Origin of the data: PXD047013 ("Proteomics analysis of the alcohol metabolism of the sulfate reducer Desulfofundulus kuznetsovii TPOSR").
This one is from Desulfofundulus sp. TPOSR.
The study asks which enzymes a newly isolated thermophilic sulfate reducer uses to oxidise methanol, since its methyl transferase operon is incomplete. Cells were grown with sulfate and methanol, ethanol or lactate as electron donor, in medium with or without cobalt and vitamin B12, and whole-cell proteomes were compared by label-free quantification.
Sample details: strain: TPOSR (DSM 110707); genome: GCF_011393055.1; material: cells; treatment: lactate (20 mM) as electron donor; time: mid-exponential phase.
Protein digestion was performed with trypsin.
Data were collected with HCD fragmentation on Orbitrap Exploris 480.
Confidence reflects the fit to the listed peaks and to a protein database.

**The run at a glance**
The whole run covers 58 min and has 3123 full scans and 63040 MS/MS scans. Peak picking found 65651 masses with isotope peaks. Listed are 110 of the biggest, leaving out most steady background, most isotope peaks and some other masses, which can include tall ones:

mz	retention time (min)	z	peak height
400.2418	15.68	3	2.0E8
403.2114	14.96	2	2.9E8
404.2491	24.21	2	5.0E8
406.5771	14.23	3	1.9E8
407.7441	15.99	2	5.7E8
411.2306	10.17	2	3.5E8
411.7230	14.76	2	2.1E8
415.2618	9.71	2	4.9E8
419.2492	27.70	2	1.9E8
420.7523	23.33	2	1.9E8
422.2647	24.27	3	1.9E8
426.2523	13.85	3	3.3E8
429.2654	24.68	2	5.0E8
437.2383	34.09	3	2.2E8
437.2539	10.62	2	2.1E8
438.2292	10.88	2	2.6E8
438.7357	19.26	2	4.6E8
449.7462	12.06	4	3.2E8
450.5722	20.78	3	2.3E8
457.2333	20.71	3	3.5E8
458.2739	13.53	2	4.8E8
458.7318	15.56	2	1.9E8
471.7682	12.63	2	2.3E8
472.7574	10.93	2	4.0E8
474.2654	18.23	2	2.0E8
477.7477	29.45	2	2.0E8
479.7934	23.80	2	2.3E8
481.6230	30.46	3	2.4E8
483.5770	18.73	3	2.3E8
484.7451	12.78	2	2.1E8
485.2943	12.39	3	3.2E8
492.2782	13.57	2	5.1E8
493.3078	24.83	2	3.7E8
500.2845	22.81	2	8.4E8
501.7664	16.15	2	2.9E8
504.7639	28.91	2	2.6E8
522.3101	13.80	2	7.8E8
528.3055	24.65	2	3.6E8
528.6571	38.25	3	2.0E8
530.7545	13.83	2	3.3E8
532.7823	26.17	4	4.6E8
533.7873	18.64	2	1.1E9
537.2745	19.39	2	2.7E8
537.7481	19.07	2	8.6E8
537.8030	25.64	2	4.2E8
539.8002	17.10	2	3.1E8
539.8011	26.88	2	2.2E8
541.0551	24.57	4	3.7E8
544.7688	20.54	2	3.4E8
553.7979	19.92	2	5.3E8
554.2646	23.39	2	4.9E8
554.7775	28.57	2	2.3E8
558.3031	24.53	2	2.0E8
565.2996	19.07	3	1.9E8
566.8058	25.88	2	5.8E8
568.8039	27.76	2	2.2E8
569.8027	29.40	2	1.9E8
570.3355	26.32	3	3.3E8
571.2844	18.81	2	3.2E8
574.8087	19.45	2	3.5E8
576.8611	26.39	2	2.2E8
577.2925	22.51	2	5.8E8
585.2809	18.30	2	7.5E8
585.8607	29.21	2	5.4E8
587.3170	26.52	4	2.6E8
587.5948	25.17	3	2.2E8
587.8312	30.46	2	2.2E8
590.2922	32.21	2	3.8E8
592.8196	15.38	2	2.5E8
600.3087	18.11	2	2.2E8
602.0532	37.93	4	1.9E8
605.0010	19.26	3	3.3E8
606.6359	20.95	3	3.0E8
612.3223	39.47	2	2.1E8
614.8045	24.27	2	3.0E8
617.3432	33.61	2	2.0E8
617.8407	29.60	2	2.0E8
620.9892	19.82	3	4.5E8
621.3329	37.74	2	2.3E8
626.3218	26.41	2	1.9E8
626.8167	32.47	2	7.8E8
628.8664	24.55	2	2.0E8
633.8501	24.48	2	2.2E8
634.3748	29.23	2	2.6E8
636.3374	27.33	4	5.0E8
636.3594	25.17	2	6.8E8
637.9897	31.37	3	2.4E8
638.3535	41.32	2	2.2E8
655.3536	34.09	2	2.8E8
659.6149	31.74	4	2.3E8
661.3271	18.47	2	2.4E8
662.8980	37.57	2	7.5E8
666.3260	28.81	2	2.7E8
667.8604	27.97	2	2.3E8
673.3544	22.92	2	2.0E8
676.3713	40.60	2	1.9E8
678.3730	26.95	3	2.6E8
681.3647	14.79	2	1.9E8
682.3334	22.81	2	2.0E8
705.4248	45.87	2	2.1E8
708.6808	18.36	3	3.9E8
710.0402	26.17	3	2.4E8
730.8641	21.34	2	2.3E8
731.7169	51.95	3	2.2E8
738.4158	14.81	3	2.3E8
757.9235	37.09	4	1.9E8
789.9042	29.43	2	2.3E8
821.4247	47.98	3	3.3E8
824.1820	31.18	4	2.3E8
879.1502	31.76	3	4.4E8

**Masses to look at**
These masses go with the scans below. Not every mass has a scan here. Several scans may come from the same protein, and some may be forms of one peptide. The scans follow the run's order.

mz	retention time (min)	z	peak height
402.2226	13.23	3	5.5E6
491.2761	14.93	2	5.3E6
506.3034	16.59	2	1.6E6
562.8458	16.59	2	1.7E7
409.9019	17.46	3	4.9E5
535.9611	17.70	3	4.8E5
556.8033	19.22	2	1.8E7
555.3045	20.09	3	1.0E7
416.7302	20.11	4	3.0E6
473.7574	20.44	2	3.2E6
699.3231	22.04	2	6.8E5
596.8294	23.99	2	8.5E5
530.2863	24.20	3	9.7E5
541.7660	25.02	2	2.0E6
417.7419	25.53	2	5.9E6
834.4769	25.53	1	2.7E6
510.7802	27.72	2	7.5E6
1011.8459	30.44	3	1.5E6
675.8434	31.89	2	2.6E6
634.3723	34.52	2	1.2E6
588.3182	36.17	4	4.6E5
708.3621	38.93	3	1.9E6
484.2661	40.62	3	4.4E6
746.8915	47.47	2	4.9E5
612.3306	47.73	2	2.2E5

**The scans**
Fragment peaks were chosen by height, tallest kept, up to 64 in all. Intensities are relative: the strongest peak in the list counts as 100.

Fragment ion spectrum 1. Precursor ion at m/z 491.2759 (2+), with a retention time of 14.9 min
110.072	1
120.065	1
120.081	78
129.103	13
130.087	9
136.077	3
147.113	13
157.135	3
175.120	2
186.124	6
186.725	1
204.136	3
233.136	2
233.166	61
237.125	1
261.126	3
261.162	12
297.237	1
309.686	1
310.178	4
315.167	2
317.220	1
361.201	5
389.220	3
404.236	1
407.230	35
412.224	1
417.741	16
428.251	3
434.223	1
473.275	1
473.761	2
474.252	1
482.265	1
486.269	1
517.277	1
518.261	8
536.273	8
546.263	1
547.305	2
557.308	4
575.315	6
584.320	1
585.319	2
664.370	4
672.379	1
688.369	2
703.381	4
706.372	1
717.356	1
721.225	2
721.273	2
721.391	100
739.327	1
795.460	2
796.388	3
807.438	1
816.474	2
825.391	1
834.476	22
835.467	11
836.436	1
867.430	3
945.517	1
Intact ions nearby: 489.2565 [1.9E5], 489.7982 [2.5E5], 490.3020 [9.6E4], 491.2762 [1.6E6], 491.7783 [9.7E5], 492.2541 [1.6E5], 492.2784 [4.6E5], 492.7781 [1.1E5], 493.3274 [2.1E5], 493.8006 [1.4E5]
Candidates, best first: {"FLGKEPYK": 0.99}
Fragment annotation: {"721.391": "y6+", "120.081": "imm(F)", "233.166": "a2+", "407.230": "y3+", "834.476": "y7+", "417.741": "y7++", "129.103": "y1-H2O+", "147.113": "y1+", "261.162": "b2+", "130.087": "y1-NH3+", "518.261": "y4-H2O+", "536.273": "y4+", "186.124": "int(GK)", "361.201": "y6++", "703.381": "y6-H2O+", "557.308": "b5-H2O+", "664.370": "y5+", "310.178": "y2+", "261.126": "int(PY)", "136.077": "imm(Y)", "389.220": "y3-H2O+", "428.251": "int(LGKE)", "315.167": "int(GKE)", "412.224": "int(GKEP)", "672.379": "b6+"}

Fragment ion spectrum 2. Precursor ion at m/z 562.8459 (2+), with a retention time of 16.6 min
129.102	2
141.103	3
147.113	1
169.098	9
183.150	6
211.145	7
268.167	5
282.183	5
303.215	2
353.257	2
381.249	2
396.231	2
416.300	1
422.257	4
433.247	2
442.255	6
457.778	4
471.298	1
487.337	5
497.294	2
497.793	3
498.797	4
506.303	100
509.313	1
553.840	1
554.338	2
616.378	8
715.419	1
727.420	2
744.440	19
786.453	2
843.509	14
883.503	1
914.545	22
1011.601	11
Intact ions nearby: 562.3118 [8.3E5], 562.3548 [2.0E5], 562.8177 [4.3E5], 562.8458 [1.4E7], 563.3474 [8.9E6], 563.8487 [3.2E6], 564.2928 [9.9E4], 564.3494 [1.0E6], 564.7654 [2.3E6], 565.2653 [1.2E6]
Candidates, best first: {"IPAVQEAIRK": 0.99}
Fragment annotation: {"506.303": "y9++", "914.545": "y8+", "744.440": "y6+", "843.509": "y7+", "1011.601": "y9+", "169.098": "int(PA)", "616.378": "y5+", "211.145": "b2+", "183.150": "a2+", "268.167": "int(PAV)", "487.337": "y4+", "282.183": "b3+", "457.778": "y8++", "422.257": "y7++", "497.793": "y9-NH3++", "141.103": "int(PA-CO)", "554.338": "p-NH3++", "353.257": "a4+", "727.420": "y6-NH3+", "381.249": "b4+", "303.215": "y2+", "129.102": "y1-H2O+", "497.294": "y9-H2O++", "553.840": "p-H2O++", "416.300": "y3+", "147.113": "y1+", "509.313": "b5+"}

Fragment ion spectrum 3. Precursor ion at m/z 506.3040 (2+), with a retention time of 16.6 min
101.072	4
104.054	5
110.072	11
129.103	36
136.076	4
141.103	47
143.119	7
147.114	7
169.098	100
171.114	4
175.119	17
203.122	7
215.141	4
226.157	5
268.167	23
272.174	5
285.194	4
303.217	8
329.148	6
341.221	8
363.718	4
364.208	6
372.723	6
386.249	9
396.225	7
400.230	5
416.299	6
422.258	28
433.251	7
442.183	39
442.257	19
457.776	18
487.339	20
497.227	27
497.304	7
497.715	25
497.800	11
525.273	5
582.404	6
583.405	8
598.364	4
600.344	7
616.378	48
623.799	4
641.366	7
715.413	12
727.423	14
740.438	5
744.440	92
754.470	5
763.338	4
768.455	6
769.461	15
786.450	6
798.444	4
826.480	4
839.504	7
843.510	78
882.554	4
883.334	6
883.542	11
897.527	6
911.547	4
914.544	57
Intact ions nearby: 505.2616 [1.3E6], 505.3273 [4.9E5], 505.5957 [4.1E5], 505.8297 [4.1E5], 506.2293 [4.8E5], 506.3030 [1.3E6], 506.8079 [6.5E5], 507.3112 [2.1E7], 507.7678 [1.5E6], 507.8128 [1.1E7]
Relative to scan 2, this peptide measures about 113.08 Da lighter. The two peak together, so the shorter may have broken off the longer in the ion source. Shared peaks include scan 2's y3+, y4+, y5+, y6+, y7+, y7++, y8+ and y8++. Shifted by that mass: that scan's b3+ to 169.098 (b2+ here), b4+ to 268.167 (b3+ here), b5+ to 396.225 (b4+ here).
Candidates, best first: {"PAVQEAIRK": 0.99}
Fragment annotation: {"169.098": "b2+", "744.440": "y6+", "843.510": "y7+", "914.544": "y8+", "616.378": "y5+", "141.103": "a2+", "129.103": "y1-H2O+", "422.258": "y7++", "268.167": "b3+", "487.339": "y4+", "457.776": "y8++", "303.217": "y2+", "497.304": "p-H2O++", "433.251": "b8++", "396.225": "b4+", "143.119": "int(AV-CO)", "147.114": "y1+", "372.723": "y6++", "416.299": "y3+", "329.148": "int(QEA)", "364.208": "y6-NH3++", "897.527": "y8-NH3+", "525.273": "b5+", "101.072": "imm(Q)", "363.718": "y6-H2O++", "826.480": "y7-NH3+", "171.114": "int(AV)", "598.364": "y5-H2O+"}

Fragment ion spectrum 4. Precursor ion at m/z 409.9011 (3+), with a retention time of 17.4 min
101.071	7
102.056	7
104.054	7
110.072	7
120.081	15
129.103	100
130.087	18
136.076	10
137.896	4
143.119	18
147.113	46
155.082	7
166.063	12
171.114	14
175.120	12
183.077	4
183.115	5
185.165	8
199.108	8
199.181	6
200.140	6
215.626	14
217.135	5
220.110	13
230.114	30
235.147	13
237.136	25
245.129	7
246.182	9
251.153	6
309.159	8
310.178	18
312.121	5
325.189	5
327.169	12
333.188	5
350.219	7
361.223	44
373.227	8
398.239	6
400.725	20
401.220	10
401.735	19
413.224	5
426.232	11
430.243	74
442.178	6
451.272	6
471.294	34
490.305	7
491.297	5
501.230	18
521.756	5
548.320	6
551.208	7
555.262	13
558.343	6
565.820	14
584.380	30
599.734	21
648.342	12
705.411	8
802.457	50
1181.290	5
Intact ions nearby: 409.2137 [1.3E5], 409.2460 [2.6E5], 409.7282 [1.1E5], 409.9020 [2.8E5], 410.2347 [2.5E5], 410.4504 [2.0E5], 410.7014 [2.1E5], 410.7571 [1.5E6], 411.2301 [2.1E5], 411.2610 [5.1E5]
Candidates, best first: {"PTQVPFKPTGR": 0.99}
Fragment annotation: {"430.243": "y4+", "802.457": "y7+", "401.735": "y7++", "120.081": "imm(F)", "215.626": "y4++", "565.820": "y10++", "171.114": "a2+", "327.169": "b3+", "175.120": "y1+", "426.232": "b4+", "373.227": "int(PFK)", "309.159": "b3-H2O+", "705.411": "y6+", "199.108": "b2+", "101.071": "imm(Q)", "451.272": "y8++", "558.343": "y5+", "398.239": "a4+", "333.188": "y3+", "413.224": "y4-NH3+", "325.189": "int(QVP)"}

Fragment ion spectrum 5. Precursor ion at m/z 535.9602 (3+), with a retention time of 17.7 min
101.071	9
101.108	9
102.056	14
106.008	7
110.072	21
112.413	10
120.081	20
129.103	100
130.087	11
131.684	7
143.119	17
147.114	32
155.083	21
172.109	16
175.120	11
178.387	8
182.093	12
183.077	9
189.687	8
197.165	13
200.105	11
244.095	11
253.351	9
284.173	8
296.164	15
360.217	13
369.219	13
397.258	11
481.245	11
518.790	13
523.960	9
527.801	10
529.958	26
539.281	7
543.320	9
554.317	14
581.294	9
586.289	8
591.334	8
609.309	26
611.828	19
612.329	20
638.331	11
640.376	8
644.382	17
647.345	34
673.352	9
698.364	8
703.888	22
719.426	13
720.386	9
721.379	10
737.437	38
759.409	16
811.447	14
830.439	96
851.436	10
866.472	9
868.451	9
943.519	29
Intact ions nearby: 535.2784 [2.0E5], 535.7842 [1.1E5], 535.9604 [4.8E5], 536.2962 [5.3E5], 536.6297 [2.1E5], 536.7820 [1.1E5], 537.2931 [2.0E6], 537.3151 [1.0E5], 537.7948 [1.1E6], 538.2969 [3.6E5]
Candidates, best first: {"QALADAGLEPKDIHK": 0.99}
Fragment annotation: {"129.103": "y1-H2O+", "737.437": "y6+", "647.345": "y12++", "147.114": "y1+", "609.309": "b7-H2O+", "529.958": "p-H2O+++", "703.888": "y13++", "110.072": "imm(H)", "612.329": "y11++ M+1", "611.828": "y11++", "172.109": "a2+", "296.164": "b3-NH3+", "554.317": "y10++", "102.056": "imm(E)", "360.217": "y6-H2O++", "719.426": "y6-H2O+", "369.219": "y6++", "518.790": "y9++", "182.093": "b2-H2O+", "244.095": "int(DAG)", "638.331": "y12-H2O++", "481.245": "b5-H2O+", "397.258": "y3+", "200.105": "b2+", "130.087": "y1-NH3+", "721.379": "b14-H2O++", "851.436": "b9-H2O+", "183.077": "b2-NH3+", "101.071": "a1+", "101.108": "imm(K)", "866.472": "y7+", "284.173": "y2+", "640.376": "y5+", "539.281": "b11-NH3++"}

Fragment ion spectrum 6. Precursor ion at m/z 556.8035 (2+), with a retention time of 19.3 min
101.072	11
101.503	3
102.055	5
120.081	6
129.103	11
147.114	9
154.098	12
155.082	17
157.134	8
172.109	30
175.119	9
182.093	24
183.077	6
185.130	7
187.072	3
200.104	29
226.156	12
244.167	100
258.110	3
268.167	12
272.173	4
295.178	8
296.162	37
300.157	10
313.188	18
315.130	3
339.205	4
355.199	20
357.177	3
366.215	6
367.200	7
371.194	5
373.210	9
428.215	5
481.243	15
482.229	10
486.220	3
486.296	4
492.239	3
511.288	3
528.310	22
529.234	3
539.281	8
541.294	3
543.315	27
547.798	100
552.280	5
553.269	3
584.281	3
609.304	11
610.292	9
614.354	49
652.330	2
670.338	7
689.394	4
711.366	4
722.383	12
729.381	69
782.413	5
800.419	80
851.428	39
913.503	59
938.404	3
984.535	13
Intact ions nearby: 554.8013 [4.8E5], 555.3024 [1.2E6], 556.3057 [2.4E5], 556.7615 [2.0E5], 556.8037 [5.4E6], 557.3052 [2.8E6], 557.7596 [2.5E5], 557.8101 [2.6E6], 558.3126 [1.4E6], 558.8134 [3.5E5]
Against scan 5, this peptide measures about 493.27 Da lighter. Shared peaks include that scan's b2+ and y1+. Moved by the same mass: that scan's y6+ to 244.167 (y2+ here), y7+ to 373.210 (y3+ here).
Candidates, best first: {"QALADAGLEPK": 0.99}
Fragment annotation: {"547.798": "p-H2O++", "244.167": "y2+", "800.419": "y8+", "729.381": "y7+", "913.503": "y9+", "614.354": "y6+", "851.428": "b9-H2O+", "296.162": "b3-NH3+", "172.109": "a2+", "200.104": "b2+", "543.315": "y5+", "182.093": "b2-H2O+", "355.199": "y3-H2O+", "313.188": "b3+", "481.243": "b5-H2O+", "984.535": "y10+", "722.383": "b8-H2O+", "226.156": "y2-H2O+", "101.072": "a1+", "609.304": "b7-H2O+", "129.103": "y1-H2O+", "300.157": "int(LAD)", "482.229": "b5-NH3+", "373.210": "y3+", "147.114": "y1+", "610.292": "b7-NH3+", "157.134": "int(AL-CO)", "295.178": "b3-H2O+", "367.200": "b4-NH3+", "185.130": "int(AL)", "366.215": "b4-H2O+", "183.077": "b2-NH3+", "371.194": "int(ALAD)", "552.280": "b6-H2O+", "782.413": "y8-H2O+", "102.055": "imm(E)", "711.366": "y7-H2O+", "486.296": "y4+", "357.177": "int(DAGL)", "187.072": "int(AD)", "258.110": "int(ADA)", "553.269": "b6-NH3+", "315.130": "int(ADAG)"}

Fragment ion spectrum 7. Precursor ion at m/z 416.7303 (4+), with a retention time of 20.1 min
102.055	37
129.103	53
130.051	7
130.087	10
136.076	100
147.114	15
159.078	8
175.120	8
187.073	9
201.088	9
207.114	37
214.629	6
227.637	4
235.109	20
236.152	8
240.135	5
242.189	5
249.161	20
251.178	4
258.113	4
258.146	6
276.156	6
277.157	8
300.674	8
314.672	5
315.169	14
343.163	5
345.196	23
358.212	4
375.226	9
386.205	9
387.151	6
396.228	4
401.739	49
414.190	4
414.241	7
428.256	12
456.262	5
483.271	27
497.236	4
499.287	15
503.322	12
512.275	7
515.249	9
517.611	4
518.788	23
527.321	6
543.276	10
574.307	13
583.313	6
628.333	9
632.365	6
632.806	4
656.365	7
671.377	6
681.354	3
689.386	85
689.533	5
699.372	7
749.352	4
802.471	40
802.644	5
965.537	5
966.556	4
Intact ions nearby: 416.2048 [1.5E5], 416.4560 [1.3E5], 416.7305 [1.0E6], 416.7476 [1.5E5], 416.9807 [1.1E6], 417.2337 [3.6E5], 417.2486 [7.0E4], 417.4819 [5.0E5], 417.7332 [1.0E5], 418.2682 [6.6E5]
Candidates, best first: {"LKADAEAYLGEKVEK": 0.99}
Fragment annotation: {"136.076": "imm(Y)", "689.386": "y6+", "129.103": "y1-H2O+", "401.739": "y7++", "802.471": "y7+", "207.114": "int(AY-CO)", "102.055": "imm(E)", "483.271": "y8++", "518.788": "y9++", "345.196": "y6++", "249.161": "int(YL-CO)", "235.109": "int(AY)", "499.287": "b5+", "147.114": "y1+", "315.169": "int(KAD)", "574.307": "y10-H2O++", "503.322": "y4+", "428.256": "b4+", "130.087": "y1-NH3+", "375.226": "y3+", "628.333": "b6+", "187.073": "int(AD)", "201.088": "int(AE)", "386.205": "int(KADA)", "159.078": "int(AD-CO)", "277.157": "int(YL)", "699.372": "b7+", "671.377": "y6-H2O+", "632.365": "y5+", "258.146": "y2-H2O+", "387.151": "int(ADAE)", "583.313": "y10++", "214.629": "b4++", "276.156": "y2+", "242.189": "b2+", "965.537": "y8+", "314.672": "b6++", "517.611": "y14+++", "681.354": "b7-H2O+"}

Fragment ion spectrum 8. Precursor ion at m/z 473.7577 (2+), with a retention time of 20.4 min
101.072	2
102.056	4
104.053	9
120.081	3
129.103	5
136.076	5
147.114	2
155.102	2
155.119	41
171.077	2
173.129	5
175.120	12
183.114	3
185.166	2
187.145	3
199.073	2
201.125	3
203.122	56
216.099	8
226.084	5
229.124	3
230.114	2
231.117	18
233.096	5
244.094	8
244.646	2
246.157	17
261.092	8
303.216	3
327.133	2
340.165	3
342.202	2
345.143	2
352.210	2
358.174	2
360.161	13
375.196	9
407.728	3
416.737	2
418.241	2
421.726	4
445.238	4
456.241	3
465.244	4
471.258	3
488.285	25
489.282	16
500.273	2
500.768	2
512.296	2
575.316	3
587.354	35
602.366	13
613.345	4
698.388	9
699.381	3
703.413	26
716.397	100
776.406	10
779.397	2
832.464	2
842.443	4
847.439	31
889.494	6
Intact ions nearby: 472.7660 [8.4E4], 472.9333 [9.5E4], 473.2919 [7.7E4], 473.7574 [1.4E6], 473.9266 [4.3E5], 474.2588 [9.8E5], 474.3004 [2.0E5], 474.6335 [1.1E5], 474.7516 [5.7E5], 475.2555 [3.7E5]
Candidates, best first: {"VMEVIEAR": 0.99}
Fragment annotation: {"716.397": "y6+", "203.122": "a2+", "587.354": "y5+", "847.439": "y7+", "488.285": "y4+", "231.117": "b2+", "246.157": "y2+", "360.161": "b3+", "175.120": "y1+", "698.388": "y6-H2O+", "375.196": "y3+", "104.053": "imm(M)", "261.092": "int(ME)", "233.096": "int(ME-CO)", "465.244": "p-NH3++", "102.056": "imm(E)", "471.258": "y4-NH3+", "342.202": "int(EVI)", "358.174": "y3-NH3+", "244.646": "y4++"}

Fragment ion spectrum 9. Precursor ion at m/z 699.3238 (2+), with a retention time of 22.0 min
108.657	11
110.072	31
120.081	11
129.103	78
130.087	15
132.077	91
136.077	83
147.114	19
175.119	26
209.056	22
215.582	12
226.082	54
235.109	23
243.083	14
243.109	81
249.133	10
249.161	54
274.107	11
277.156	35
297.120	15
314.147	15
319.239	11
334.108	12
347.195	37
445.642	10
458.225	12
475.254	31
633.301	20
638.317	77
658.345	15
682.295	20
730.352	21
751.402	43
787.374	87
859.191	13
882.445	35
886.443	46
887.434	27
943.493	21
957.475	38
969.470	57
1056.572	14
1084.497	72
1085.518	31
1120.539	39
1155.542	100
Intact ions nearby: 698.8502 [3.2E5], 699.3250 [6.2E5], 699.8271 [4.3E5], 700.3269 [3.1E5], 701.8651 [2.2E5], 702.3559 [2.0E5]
Candidates, best first: {"NQADSMIYQAEK": 0.99}
Fragment annotation: {"1155.542": "y10+", "136.077": "imm(Y)", "243.109": "b2+", "129.103": "y1-H2O+", "638.317": "y5+", "1084.497": "y9+", "969.470": "y8+", "226.082": "b2-NH3+", "249.161": "int(IY-CO)", "751.402": "y6+", "347.195": "y3+", "277.156": "int(IY)", "882.445": "y7+", "475.254": "y4+", "633.301": "y11-H2O++", "147.114": "y1+", "130.087": "y1-NH3+", "314.147": "b3+", "297.120": "b3-NH3+", "334.108": "int(DSM)", "458.225": "y4-NH3+", "274.107": "int(ADS)"}

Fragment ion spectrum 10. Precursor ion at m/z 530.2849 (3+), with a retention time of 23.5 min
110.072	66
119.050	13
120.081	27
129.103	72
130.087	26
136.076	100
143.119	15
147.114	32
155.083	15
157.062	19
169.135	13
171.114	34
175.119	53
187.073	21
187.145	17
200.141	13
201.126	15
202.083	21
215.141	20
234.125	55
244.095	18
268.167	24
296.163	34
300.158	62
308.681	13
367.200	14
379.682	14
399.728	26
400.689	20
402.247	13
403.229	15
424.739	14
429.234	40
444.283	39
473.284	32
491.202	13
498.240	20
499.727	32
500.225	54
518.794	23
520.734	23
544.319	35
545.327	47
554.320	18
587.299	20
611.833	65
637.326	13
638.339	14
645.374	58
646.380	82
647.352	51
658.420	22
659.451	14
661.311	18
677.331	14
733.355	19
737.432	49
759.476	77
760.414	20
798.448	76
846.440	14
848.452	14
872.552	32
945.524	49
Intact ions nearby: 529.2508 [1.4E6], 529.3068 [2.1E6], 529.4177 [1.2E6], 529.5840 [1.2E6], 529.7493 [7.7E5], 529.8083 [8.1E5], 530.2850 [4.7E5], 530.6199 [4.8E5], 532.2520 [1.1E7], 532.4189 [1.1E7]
Against scan 5, the neutral mass is about 17.03 Da lighter. The peaks in common include that scan's y1+, y6+, y9++, y10++, y11++ and y12++.
Candidates, best first: {"[-17.0265]-QALADAGLEPKDIHK": 0.90}
Fragment annotation: {"129.103": "y1-H2O+", "110.072": "imm(H)", "611.833": "y11++", "300.158": "int(LAD)", "647.352": "y12++", "737.432": "y6+", "296.163": "b3+", "147.114": "y1+", "130.087": "y1-NH3+", "268.167": "a3+", "518.794": "y9++", "244.095": "int(DAG)", "554.320": "y10++", "155.083": "a2+", "638.339": "y12-H2O++", "367.200": "b4+", "848.452": "y7-H2O+", "424.739": "y7-H2O++"}

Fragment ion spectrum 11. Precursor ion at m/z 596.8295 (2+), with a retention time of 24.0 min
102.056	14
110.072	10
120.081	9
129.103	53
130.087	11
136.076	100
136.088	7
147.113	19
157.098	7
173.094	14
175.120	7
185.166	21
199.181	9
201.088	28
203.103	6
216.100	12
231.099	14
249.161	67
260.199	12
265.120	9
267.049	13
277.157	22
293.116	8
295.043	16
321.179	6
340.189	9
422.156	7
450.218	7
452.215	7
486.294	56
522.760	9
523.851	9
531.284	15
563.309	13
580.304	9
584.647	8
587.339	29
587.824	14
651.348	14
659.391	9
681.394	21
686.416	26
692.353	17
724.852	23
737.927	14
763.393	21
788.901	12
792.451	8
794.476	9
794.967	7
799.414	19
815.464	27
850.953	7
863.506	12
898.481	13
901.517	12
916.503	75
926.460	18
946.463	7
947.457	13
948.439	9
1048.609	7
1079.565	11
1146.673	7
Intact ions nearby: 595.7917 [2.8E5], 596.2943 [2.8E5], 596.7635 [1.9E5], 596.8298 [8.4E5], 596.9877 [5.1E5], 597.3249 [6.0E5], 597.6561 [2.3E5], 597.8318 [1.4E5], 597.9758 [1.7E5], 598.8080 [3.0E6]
Candidates, best first: {"LYTEVTPEIK": 0.99}
Fragment annotation: {"136.076": "imm(Y)", "916.503": "y8+", "249.161": "a2+", "486.294": "y4+", "129.103": "y1-H2O+", "587.339": "y5+", "815.464": "y7+", "686.416": "y6+", "277.157": "b2+", "147.113": "y1+", "531.284": "y9-H2O++", "102.056": "imm(E)", "587.824": "p-H2O++", "231.099": "int(TE)", "898.481": "y8-H2O+", "260.199": "y2+", "130.087": "y1-NH3+", "1079.565": "y9+", "265.120": "int(YT)", "340.189": "int(PEI)", "203.103": "int(TE-CO)"}

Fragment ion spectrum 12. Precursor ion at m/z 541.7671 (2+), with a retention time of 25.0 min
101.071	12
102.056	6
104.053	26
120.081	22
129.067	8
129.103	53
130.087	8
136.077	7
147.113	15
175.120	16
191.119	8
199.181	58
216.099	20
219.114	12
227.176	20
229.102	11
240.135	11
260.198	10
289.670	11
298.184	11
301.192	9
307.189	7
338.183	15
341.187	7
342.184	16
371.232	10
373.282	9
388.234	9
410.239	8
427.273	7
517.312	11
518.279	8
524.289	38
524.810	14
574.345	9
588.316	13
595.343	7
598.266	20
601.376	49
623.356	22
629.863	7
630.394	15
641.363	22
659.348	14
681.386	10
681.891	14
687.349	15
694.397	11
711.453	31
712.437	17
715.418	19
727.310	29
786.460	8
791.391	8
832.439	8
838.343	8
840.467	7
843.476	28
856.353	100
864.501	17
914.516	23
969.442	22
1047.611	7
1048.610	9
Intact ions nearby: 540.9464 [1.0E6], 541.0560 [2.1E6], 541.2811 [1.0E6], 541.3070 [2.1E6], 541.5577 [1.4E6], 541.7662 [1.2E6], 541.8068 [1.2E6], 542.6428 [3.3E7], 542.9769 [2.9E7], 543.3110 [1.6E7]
Candidates, best first: {"LLEEMEYR": 0.99}
Fragment annotation: {"856.353": "y6+", "199.181": "a2+", "727.310": "y5+", "104.053": "imm(M)", "969.442": "y7+", "227.176": "b2+", "598.266": "y4+", "175.120": "y1+", "338.183": "y2+", "838.343": "y6-H2O+", "136.077": "imm(Y)", "102.056": "imm(E)"}

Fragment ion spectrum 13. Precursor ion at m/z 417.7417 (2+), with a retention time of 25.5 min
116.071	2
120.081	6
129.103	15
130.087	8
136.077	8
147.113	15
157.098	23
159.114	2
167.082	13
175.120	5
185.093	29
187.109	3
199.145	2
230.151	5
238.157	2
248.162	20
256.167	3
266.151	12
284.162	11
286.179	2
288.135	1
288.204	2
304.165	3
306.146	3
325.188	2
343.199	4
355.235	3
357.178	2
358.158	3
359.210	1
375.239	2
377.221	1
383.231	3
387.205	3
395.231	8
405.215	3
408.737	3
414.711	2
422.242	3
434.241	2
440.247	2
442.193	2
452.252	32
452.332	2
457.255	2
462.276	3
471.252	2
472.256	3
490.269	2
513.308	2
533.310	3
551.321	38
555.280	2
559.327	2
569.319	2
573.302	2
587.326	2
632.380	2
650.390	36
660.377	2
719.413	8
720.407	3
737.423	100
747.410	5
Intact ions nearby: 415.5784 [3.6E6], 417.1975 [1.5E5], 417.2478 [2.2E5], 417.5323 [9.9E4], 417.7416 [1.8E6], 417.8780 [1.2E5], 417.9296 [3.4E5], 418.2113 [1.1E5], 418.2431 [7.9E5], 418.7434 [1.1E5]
Candidates, best first: {"PSVVGFTK": 0.99}
Fragment annotation: {"737.423": "y7+", "551.321": "y5+", "650.390": "y6+", "452.252": "y4+", "185.093": "b2+", "157.098": "a2+", "248.162": "y2+", "147.113": "y1+", "129.103": "y1-H2O+", "167.082": "b2-H2O+", "266.151": "b3-H2O+", "284.162": "b3+", "130.087": "y1-NH3+", "719.413": "y7-H2O+", "395.231": "y3+", "120.081": "imm(F)", "230.151": "y2-H2O+", "343.199": "int(SVVG)", "533.310": "y5-H2O+", "405.215": "int(VGFT)", "422.242": "b5-H2O+", "187.109": "int(SV)", "408.737": "p-H2O++", "304.165": "int(VGF)", "256.167": "a3+", "355.235": "a4+", "383.231": "b4+", "306.146": "int(GFT)", "587.326": "b6+", "159.114": "int(SV-CO)", "632.380": "y6-H2O+", "434.241": "y4-H2O+", "559.327": "a6+", "199.145": "int(VV)", "286.179": "int(SVV)", "377.221": "y3-H2O+", "288.135": "int(GFT-H2O)"}

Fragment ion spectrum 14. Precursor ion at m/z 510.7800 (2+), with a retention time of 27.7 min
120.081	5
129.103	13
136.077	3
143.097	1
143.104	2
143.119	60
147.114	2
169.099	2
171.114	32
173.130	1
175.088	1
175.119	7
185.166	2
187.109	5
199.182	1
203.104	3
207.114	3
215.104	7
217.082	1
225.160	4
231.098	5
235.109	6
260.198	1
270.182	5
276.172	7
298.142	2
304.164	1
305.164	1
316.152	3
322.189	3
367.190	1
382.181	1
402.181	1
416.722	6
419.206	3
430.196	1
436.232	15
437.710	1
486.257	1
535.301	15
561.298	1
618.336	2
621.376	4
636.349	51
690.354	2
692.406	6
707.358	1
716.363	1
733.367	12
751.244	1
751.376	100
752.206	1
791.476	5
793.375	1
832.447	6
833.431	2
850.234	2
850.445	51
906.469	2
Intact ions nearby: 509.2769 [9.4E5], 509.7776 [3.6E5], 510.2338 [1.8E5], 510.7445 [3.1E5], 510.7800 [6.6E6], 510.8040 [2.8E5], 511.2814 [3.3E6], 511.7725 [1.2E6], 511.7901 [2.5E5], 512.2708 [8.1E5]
Candidates, best first: {"GLVDTVNFR": 0.99}
Fragment annotation: {"751.376": "y6+", "143.119": "a2+", "636.349": "y5+", "850.445": "y7+", "171.114": "b2+", "436.232": "y3+", "535.301": "y4+", "733.367": "y6-H2O+", "215.104": "int(VD)", "175.119": "y1+", "416.722": "y7-H2O++", "187.109": "int(VD-CO)", "270.182": "b3+", "120.081": "imm(F)", "322.189": "y2+", "419.206": "y3-NH3+", "316.152": "int(VDT)", "618.336": "y5-H2O+", "298.142": "int(VDT-H2O)", "367.190": "y6-H2O++", "305.164": "y2-NH3+", "486.257": "b5+", "217.082": "int(DT)", "430.196": "int(DTVN)"}

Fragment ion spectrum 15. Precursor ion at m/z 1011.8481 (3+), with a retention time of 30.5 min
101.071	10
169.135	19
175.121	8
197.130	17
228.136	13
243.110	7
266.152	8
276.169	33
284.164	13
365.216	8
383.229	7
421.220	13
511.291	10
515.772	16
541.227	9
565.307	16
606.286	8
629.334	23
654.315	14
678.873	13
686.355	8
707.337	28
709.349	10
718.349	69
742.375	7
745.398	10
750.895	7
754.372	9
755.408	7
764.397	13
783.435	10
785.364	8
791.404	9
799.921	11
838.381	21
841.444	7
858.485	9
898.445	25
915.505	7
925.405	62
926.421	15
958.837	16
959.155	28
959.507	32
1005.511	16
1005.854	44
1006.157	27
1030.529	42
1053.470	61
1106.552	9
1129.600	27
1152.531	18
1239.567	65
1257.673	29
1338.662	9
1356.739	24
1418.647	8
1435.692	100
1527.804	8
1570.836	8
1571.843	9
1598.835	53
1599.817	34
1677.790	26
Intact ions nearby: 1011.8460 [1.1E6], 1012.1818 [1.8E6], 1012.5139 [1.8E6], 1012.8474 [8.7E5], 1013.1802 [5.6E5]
Candidates, best first: {"YTRPINLGDVQVGGGAPVSVQSMTNTDTR": 0.99}
Fragment annotation: {"1435.692": "y13+", "718.349": "y13++", "1239.567": "y11+", "925.405": "y8+", "1053.470": "y9+", "1598.835": "b16+", "1005.854": "p-H2O+++", "1030.529": "b9+", "276.169": "y2+", "1257.673": "b11+", "707.337": "y6+", "1129.600": "b10+", "1006.157": "p-NH3+++", "1677.790": "y17+", "1356.739": "b12+", "629.334": "b11++", "838.381": "y7+", "169.135": "int(PV-CO)", "1152.531": "y10+", "197.130": "int(PV)", "515.772": "b9++", "565.307": "b10++", "421.220": "b3+", "678.873": "b12++", "764.397": "b15++", "228.136": "int(IN)", "284.164": "int(PVS)", "799.921": "b16++", "101.071": "imm(Q)", "709.349": "y13-H2O++", "745.398": "b6+", "511.291": "int(PVSVQ)", "858.485": "b7+", "791.404": "b16-NH3++", "1571.843": "a16+ M+1", "1527.804": "b15+", "175.121": "y1+", "606.286": "y5+", "266.152": "int(PVS-H2O)", "1418.647": "y13-NH3+", "1570.836": "a16+", "915.505": "b8+", "243.110": "int(GGGA)", "841.444": "b7-NH3+", "755.408": "b15-H2O++", "383.229": "int(PVSV)"}

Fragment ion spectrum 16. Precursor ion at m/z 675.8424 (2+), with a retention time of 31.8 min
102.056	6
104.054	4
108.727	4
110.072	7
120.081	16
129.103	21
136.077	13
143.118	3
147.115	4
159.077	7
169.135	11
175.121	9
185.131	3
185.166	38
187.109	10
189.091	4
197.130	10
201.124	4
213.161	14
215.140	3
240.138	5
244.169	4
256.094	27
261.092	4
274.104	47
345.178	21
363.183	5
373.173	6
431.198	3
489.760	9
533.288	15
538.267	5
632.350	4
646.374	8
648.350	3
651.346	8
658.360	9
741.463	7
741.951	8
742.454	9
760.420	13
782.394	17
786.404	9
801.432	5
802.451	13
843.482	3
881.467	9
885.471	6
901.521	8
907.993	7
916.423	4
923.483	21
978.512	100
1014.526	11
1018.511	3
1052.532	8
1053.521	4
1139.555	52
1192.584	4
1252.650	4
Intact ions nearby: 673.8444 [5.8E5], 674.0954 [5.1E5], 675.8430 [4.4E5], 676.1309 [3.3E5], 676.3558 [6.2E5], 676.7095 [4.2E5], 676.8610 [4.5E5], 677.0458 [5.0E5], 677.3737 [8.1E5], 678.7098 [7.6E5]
Candidates, best first: {"ASN[+0.9840]VPVMLEAYR": 0.99}
Fragment annotation: {"978.512": "y8+", "274.104": "b3+", "256.094": "b3-H2O+", "345.178": "a4+", "782.394": "y6+", "136.077": "imm(Y)", "175.121": "y1+", "489.760": "y8++", "881.467": "y7+", "651.346": "y5+", "159.077": "b2+", "373.173": "b4+", "102.056": "imm(E)", "538.267": "y4+", "104.054": "imm(M)", "1192.584": "y10+"}

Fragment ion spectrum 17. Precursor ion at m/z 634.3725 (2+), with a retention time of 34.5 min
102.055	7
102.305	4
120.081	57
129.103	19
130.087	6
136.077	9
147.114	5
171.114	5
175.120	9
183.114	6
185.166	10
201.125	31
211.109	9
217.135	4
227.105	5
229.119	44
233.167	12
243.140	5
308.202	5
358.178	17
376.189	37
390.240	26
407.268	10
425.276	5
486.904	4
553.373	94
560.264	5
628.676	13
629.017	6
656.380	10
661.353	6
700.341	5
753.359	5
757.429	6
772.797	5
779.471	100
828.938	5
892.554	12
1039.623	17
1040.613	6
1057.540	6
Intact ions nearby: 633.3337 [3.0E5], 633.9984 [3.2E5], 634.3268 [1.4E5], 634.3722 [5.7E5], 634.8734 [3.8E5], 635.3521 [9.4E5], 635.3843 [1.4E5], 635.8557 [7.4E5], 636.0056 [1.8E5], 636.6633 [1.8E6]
Candidates, best first: {"EVFLPEPPLVK": 0.99}
Fragment annotation: {"779.471": "y7+", "553.373": "y5+", "120.081": "imm(F)", "229.119": "b2+", "376.189": "b3+", "201.125": "a2+", "390.240": "y7++", "129.103": "y1-H2O+", "358.178": "b3-H2O+", "1039.623": "y9+", "892.554": "y8+", "407.268": "int(PPLV)", "211.109": "b2-H2O+", "102.055": "a1+", "130.087": "y1-NH3+", "147.114": "y1+", "227.105": "int(PE)"}

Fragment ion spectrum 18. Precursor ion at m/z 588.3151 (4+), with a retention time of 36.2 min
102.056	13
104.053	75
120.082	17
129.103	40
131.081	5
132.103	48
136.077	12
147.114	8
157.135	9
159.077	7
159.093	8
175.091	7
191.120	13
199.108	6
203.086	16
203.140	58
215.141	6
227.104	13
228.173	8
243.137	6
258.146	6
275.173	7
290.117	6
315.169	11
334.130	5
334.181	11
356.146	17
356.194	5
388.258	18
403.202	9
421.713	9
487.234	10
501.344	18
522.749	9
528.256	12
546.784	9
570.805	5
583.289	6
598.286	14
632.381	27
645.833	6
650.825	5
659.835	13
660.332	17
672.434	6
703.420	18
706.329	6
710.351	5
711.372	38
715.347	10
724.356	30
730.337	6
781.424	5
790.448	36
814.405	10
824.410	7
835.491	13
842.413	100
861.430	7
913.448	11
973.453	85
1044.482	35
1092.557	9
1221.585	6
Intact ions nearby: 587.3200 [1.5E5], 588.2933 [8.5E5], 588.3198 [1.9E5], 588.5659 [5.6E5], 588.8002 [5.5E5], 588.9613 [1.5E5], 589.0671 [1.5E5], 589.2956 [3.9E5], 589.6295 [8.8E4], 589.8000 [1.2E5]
Candidates, best first: {"VKIDDKEYTPEEISAMILQK": 0.99}
Fragment annotation: {"104.053": "imm(M)", "129.103": "y1-H2O+", "790.448": "y7+", "724.356": "b12++", "632.381": "y5+", "501.344": "y4+", "703.420": "y6+", "388.258": "y3+", "660.332": "b11++ M+1", "356.146": "int(PEE)", "659.835": "b11++", "102.056": "imm(E)", "136.077": "imm(Y)", "715.347": "b12-H2O++", "1092.557": "b9+", "546.784": "b9++", "403.202": "int(ISAM)", "228.173": "b2+", "147.114": "y1+", "824.410": "b14++", "275.173": "y2+", "258.146": "y2-NH3+", "290.117": "int(SAM)", "650.825": "b11-H2O++"}

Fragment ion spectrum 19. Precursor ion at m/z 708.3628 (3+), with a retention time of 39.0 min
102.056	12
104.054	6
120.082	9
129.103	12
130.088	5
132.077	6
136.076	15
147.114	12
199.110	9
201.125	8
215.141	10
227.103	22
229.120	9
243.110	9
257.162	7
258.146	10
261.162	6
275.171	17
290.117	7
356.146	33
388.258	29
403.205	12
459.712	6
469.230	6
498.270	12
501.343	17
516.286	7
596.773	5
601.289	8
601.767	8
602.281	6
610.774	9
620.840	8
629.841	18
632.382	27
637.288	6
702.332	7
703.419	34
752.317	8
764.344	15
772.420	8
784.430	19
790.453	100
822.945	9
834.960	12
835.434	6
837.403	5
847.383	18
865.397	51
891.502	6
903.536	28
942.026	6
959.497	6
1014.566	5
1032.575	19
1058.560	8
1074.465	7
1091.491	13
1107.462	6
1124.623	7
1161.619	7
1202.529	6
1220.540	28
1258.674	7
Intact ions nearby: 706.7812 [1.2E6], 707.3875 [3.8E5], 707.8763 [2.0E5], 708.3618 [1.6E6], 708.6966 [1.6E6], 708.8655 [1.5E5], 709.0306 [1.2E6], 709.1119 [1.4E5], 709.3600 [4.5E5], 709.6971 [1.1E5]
Relative to scan 18, the neutral mass is about 227.16 Da lighter. Shared peaks include that scan's y1+, y2+, y3+, y4+, y5+, y6+ and y7+. Moved by the same mass, divided by the ion's charge: that scan's b9+ to 865.397 (b7+ here), b12++ to 610.774 (b10++ here).
Candidates, best first: {"IDDKEYTPEEISAMILQK": 0.99}
Fragment annotation: {"790.453": "y7+", "865.397": "b7+", "703.419": "y6+", "356.146": "int(PEE)", "388.258": "y3+", "1220.540": "b10+", "903.536": "y8+", "632.382": "y5+", "227.103": "int(PE)", "1032.575": "y9+", "629.841": "y11++", "847.383": "b7-H2O+", "501.343": "y4+", "275.171": "y2+", "136.076": "imm(Y)", "764.344": "b6+", "1091.491": "b9+", "147.114": "y1+", "102.056": "imm(E)", "129.103": "y1-H2O+", "403.205": "int(ISAM)", "258.146": "y2-NH3+", "229.120": "b2+", "610.774": "b10++", "199.110": "int(TP)", "201.125": "a2+", "620.840": "y11-H2O++", "601.289": "b5+", "601.767": "b10-H2O++", "257.162": "y2-H2O+", "1161.619": "y10+", "1258.674": "y11+", "290.117": "int(SAM)", "1074.465": "b9-NH3+", "104.054": "imm(M)", "469.230": "int(PEEI)", "1202.529": "b10-H2O+", "1014.566": "y9-H2O+", "837.403": "a7+", "130.088": "y1-NH3+"}

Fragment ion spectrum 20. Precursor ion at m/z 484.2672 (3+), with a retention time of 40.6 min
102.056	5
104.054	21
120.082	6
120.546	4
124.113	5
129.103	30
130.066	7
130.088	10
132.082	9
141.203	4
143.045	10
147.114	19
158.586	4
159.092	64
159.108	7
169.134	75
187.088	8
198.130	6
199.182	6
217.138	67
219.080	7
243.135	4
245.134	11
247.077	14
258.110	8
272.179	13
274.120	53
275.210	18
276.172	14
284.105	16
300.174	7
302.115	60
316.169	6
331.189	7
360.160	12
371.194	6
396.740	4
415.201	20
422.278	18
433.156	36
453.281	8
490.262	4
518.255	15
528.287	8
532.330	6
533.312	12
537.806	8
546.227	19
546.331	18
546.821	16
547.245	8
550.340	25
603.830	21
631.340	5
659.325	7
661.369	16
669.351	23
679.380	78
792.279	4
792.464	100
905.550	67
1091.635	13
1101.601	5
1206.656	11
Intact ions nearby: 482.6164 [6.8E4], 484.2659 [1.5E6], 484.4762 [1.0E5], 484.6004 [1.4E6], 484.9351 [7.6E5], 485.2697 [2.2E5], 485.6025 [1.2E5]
Candidates, best first: {"IMDWLIEQFKK": 0.99}
Fragment annotation: {"792.464": "y6+", "679.380": "y5+", "905.550": "y7+", "217.138": "a2+", "159.092": "imm(W)", "302.115": "int(DW)", "274.120": "int(DW-CO)", "433.156": "int(MDW)", "129.103": "y1-H2O+", "550.340": "y4+", "669.351": "y10++", "603.830": "y9++", "104.054": "imm(M)", "415.201": "int(DWL)", "147.114": "y1+", "422.278": "y3+", "275.210": "y2+", "661.369": "y5-H2O+", "276.172": "int(FK)", "247.077": "int(MD)", "272.179": "int(WL-CO)", "1091.635": "y8+", "533.312": "y4-NH3+", "360.160": "b3+", "1206.656": "y9+", "245.134": "b2+", "130.088": "y1-NH3+", "528.287": "int(DWLI)", "453.281": "y7++", "537.806": "y8-NH3++", "258.110": "int(EQ)", "300.174": "int(WL)", "659.325": "b5+", "331.189": "y5-H2O++", "219.080": "int(MD-CO)", "371.194": "int(IEQ)", "120.082": "imm(F)", "532.330": "y4-H2O+", "102.056": "imm(E)", "243.135": "int(IE)", "396.740": "y6++"}

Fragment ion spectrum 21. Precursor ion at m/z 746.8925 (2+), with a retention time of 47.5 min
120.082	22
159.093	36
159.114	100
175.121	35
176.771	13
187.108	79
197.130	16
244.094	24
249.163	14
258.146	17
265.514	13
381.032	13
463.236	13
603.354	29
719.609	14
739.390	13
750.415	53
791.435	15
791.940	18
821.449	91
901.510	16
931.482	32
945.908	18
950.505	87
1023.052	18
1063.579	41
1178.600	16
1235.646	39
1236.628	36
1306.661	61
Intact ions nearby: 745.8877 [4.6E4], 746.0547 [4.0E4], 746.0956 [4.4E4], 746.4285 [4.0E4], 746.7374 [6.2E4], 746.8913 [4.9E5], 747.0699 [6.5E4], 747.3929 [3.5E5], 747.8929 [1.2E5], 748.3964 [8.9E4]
Candidates, best first: {"SVAGDLEAFSELVR": 0.99}
Fragment annotation: {"159.114": "a2+", "821.449": "y7+", "950.505": "y8+", "187.108": "b2+", "1306.661": "y12+", "750.415": "y6+", "1063.579": "y9+", "1235.646": "y11+", "175.121": "y1+", "603.354": "y5+", "244.094": "int(AGD)", "120.082": "imm(F)", "258.146": "b3+", "1178.600": "y10+"}

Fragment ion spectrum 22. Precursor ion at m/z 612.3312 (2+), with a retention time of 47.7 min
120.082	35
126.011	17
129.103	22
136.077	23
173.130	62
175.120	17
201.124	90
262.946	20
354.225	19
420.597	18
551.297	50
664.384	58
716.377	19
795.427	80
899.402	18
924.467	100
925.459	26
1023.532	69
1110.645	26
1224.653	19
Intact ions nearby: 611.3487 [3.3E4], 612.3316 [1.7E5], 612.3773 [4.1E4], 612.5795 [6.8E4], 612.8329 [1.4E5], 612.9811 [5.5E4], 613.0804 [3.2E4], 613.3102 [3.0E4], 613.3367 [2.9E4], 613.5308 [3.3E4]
Candidates, best first: {"SLVEMLFSAAR": 0.99}
Fragment annotation: {"924.467": "y8+", "201.124": "b2+", "795.427": "y7+", "1023.532": "y9+", "173.130": "a2+", "664.384": "y6+", "551.297": "y5+", "120.082": "imm(F)", "175.120": "y1+"}

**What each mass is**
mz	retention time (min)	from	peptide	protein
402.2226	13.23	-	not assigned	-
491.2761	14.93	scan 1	FLGKEPYK	dnaK
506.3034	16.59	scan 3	PAVQEAIRK	dnaK
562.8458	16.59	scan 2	IPAVQEAIRK	dnaK
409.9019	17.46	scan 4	PTQVPFKPTGR	CxxC-x17-CxxC domain-containing protein (A0A1M6BB84)
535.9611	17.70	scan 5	QALADAGLEPKDIHK	dnaK
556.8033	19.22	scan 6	QALADAGLEPK	dnaK
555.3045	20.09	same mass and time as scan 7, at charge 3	LKADAEAYLGEKVEK	dnaK
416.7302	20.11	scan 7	LKADAEAYLGEKVEK	dnaK
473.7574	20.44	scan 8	VMEVIEAR	ade
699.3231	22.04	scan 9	NQADSMIYQAEK	dnaK
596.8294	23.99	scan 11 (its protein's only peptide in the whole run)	LYTEVTPEIK	Methyltransferase, FkbM family (A0A1M6JTN9) (rests on one peptide)
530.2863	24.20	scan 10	[-17.0265]-QALADAGLEPKDIHK	dnaK
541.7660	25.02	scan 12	LLEEMEYR	ispG
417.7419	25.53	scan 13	PSVVGFTK	dnaK
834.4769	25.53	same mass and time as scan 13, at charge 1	PSVVGFTK	dnaK
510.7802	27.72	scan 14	GLVDTVNFR	ade
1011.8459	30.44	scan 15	YTRPINLGDVQVGGGAPVSVQSMTNTDTR	ispG
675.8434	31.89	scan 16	ASN[+0.9840]VPVMLEAYR	ispG
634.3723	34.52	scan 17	EVFLPEPPLVK	Predicted nucleic acid-binding protein, contains PIN domain (A0A1M6JJI7)
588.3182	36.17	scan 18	VKIDDKEYTPEEISAMILQK	dnaK
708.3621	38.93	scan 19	IDDKEYTPEEISAMILQK	dnaK
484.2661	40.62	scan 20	IMDWLIEQFKK	dnaK
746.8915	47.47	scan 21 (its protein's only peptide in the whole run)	SVAGDLEAFSELVR	RNA polymerase, sigma-24 subunit, RpoE (A0A1M6IIT9) (rests on one peptide)
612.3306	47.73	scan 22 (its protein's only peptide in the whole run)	SLVEMLFSAAR	Flagellar hook-length control protein FliK (A0A1M6LS33) (rests on one peptide)

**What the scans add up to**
- Scans 1, 2, 3, 5, 6, 7, 9, 10, 13, 18, 19 and 20: 11 peptides of Chaperone protein DnaK (dnaK, A0A1M6AB49, Desulfofundulus thermosubterraneus). These scans cover residues 37-44, 79-113, 207-217, 293-307, 317-334 and 508-519 of its 608 residues.
- Scans 8 and 14: 2 peptides of Adenine deaminase (ade, A0A1M6IH43, Desulfofundulus thermosubterraneus). These scans cover residues 416-423 and 583-591 of its 601 residues.
- Scans 12, 15 and 16: 3 peptides of 4-hydroxy-3-methylbut-2-en-1-yl diphosphate synthase (flavodoxin) (ispG, A0A1M6B485, Desulfofundulus thermosubterraneus). These scans cover residues 5-33, 161-168 and 176-187 of its 353 residues.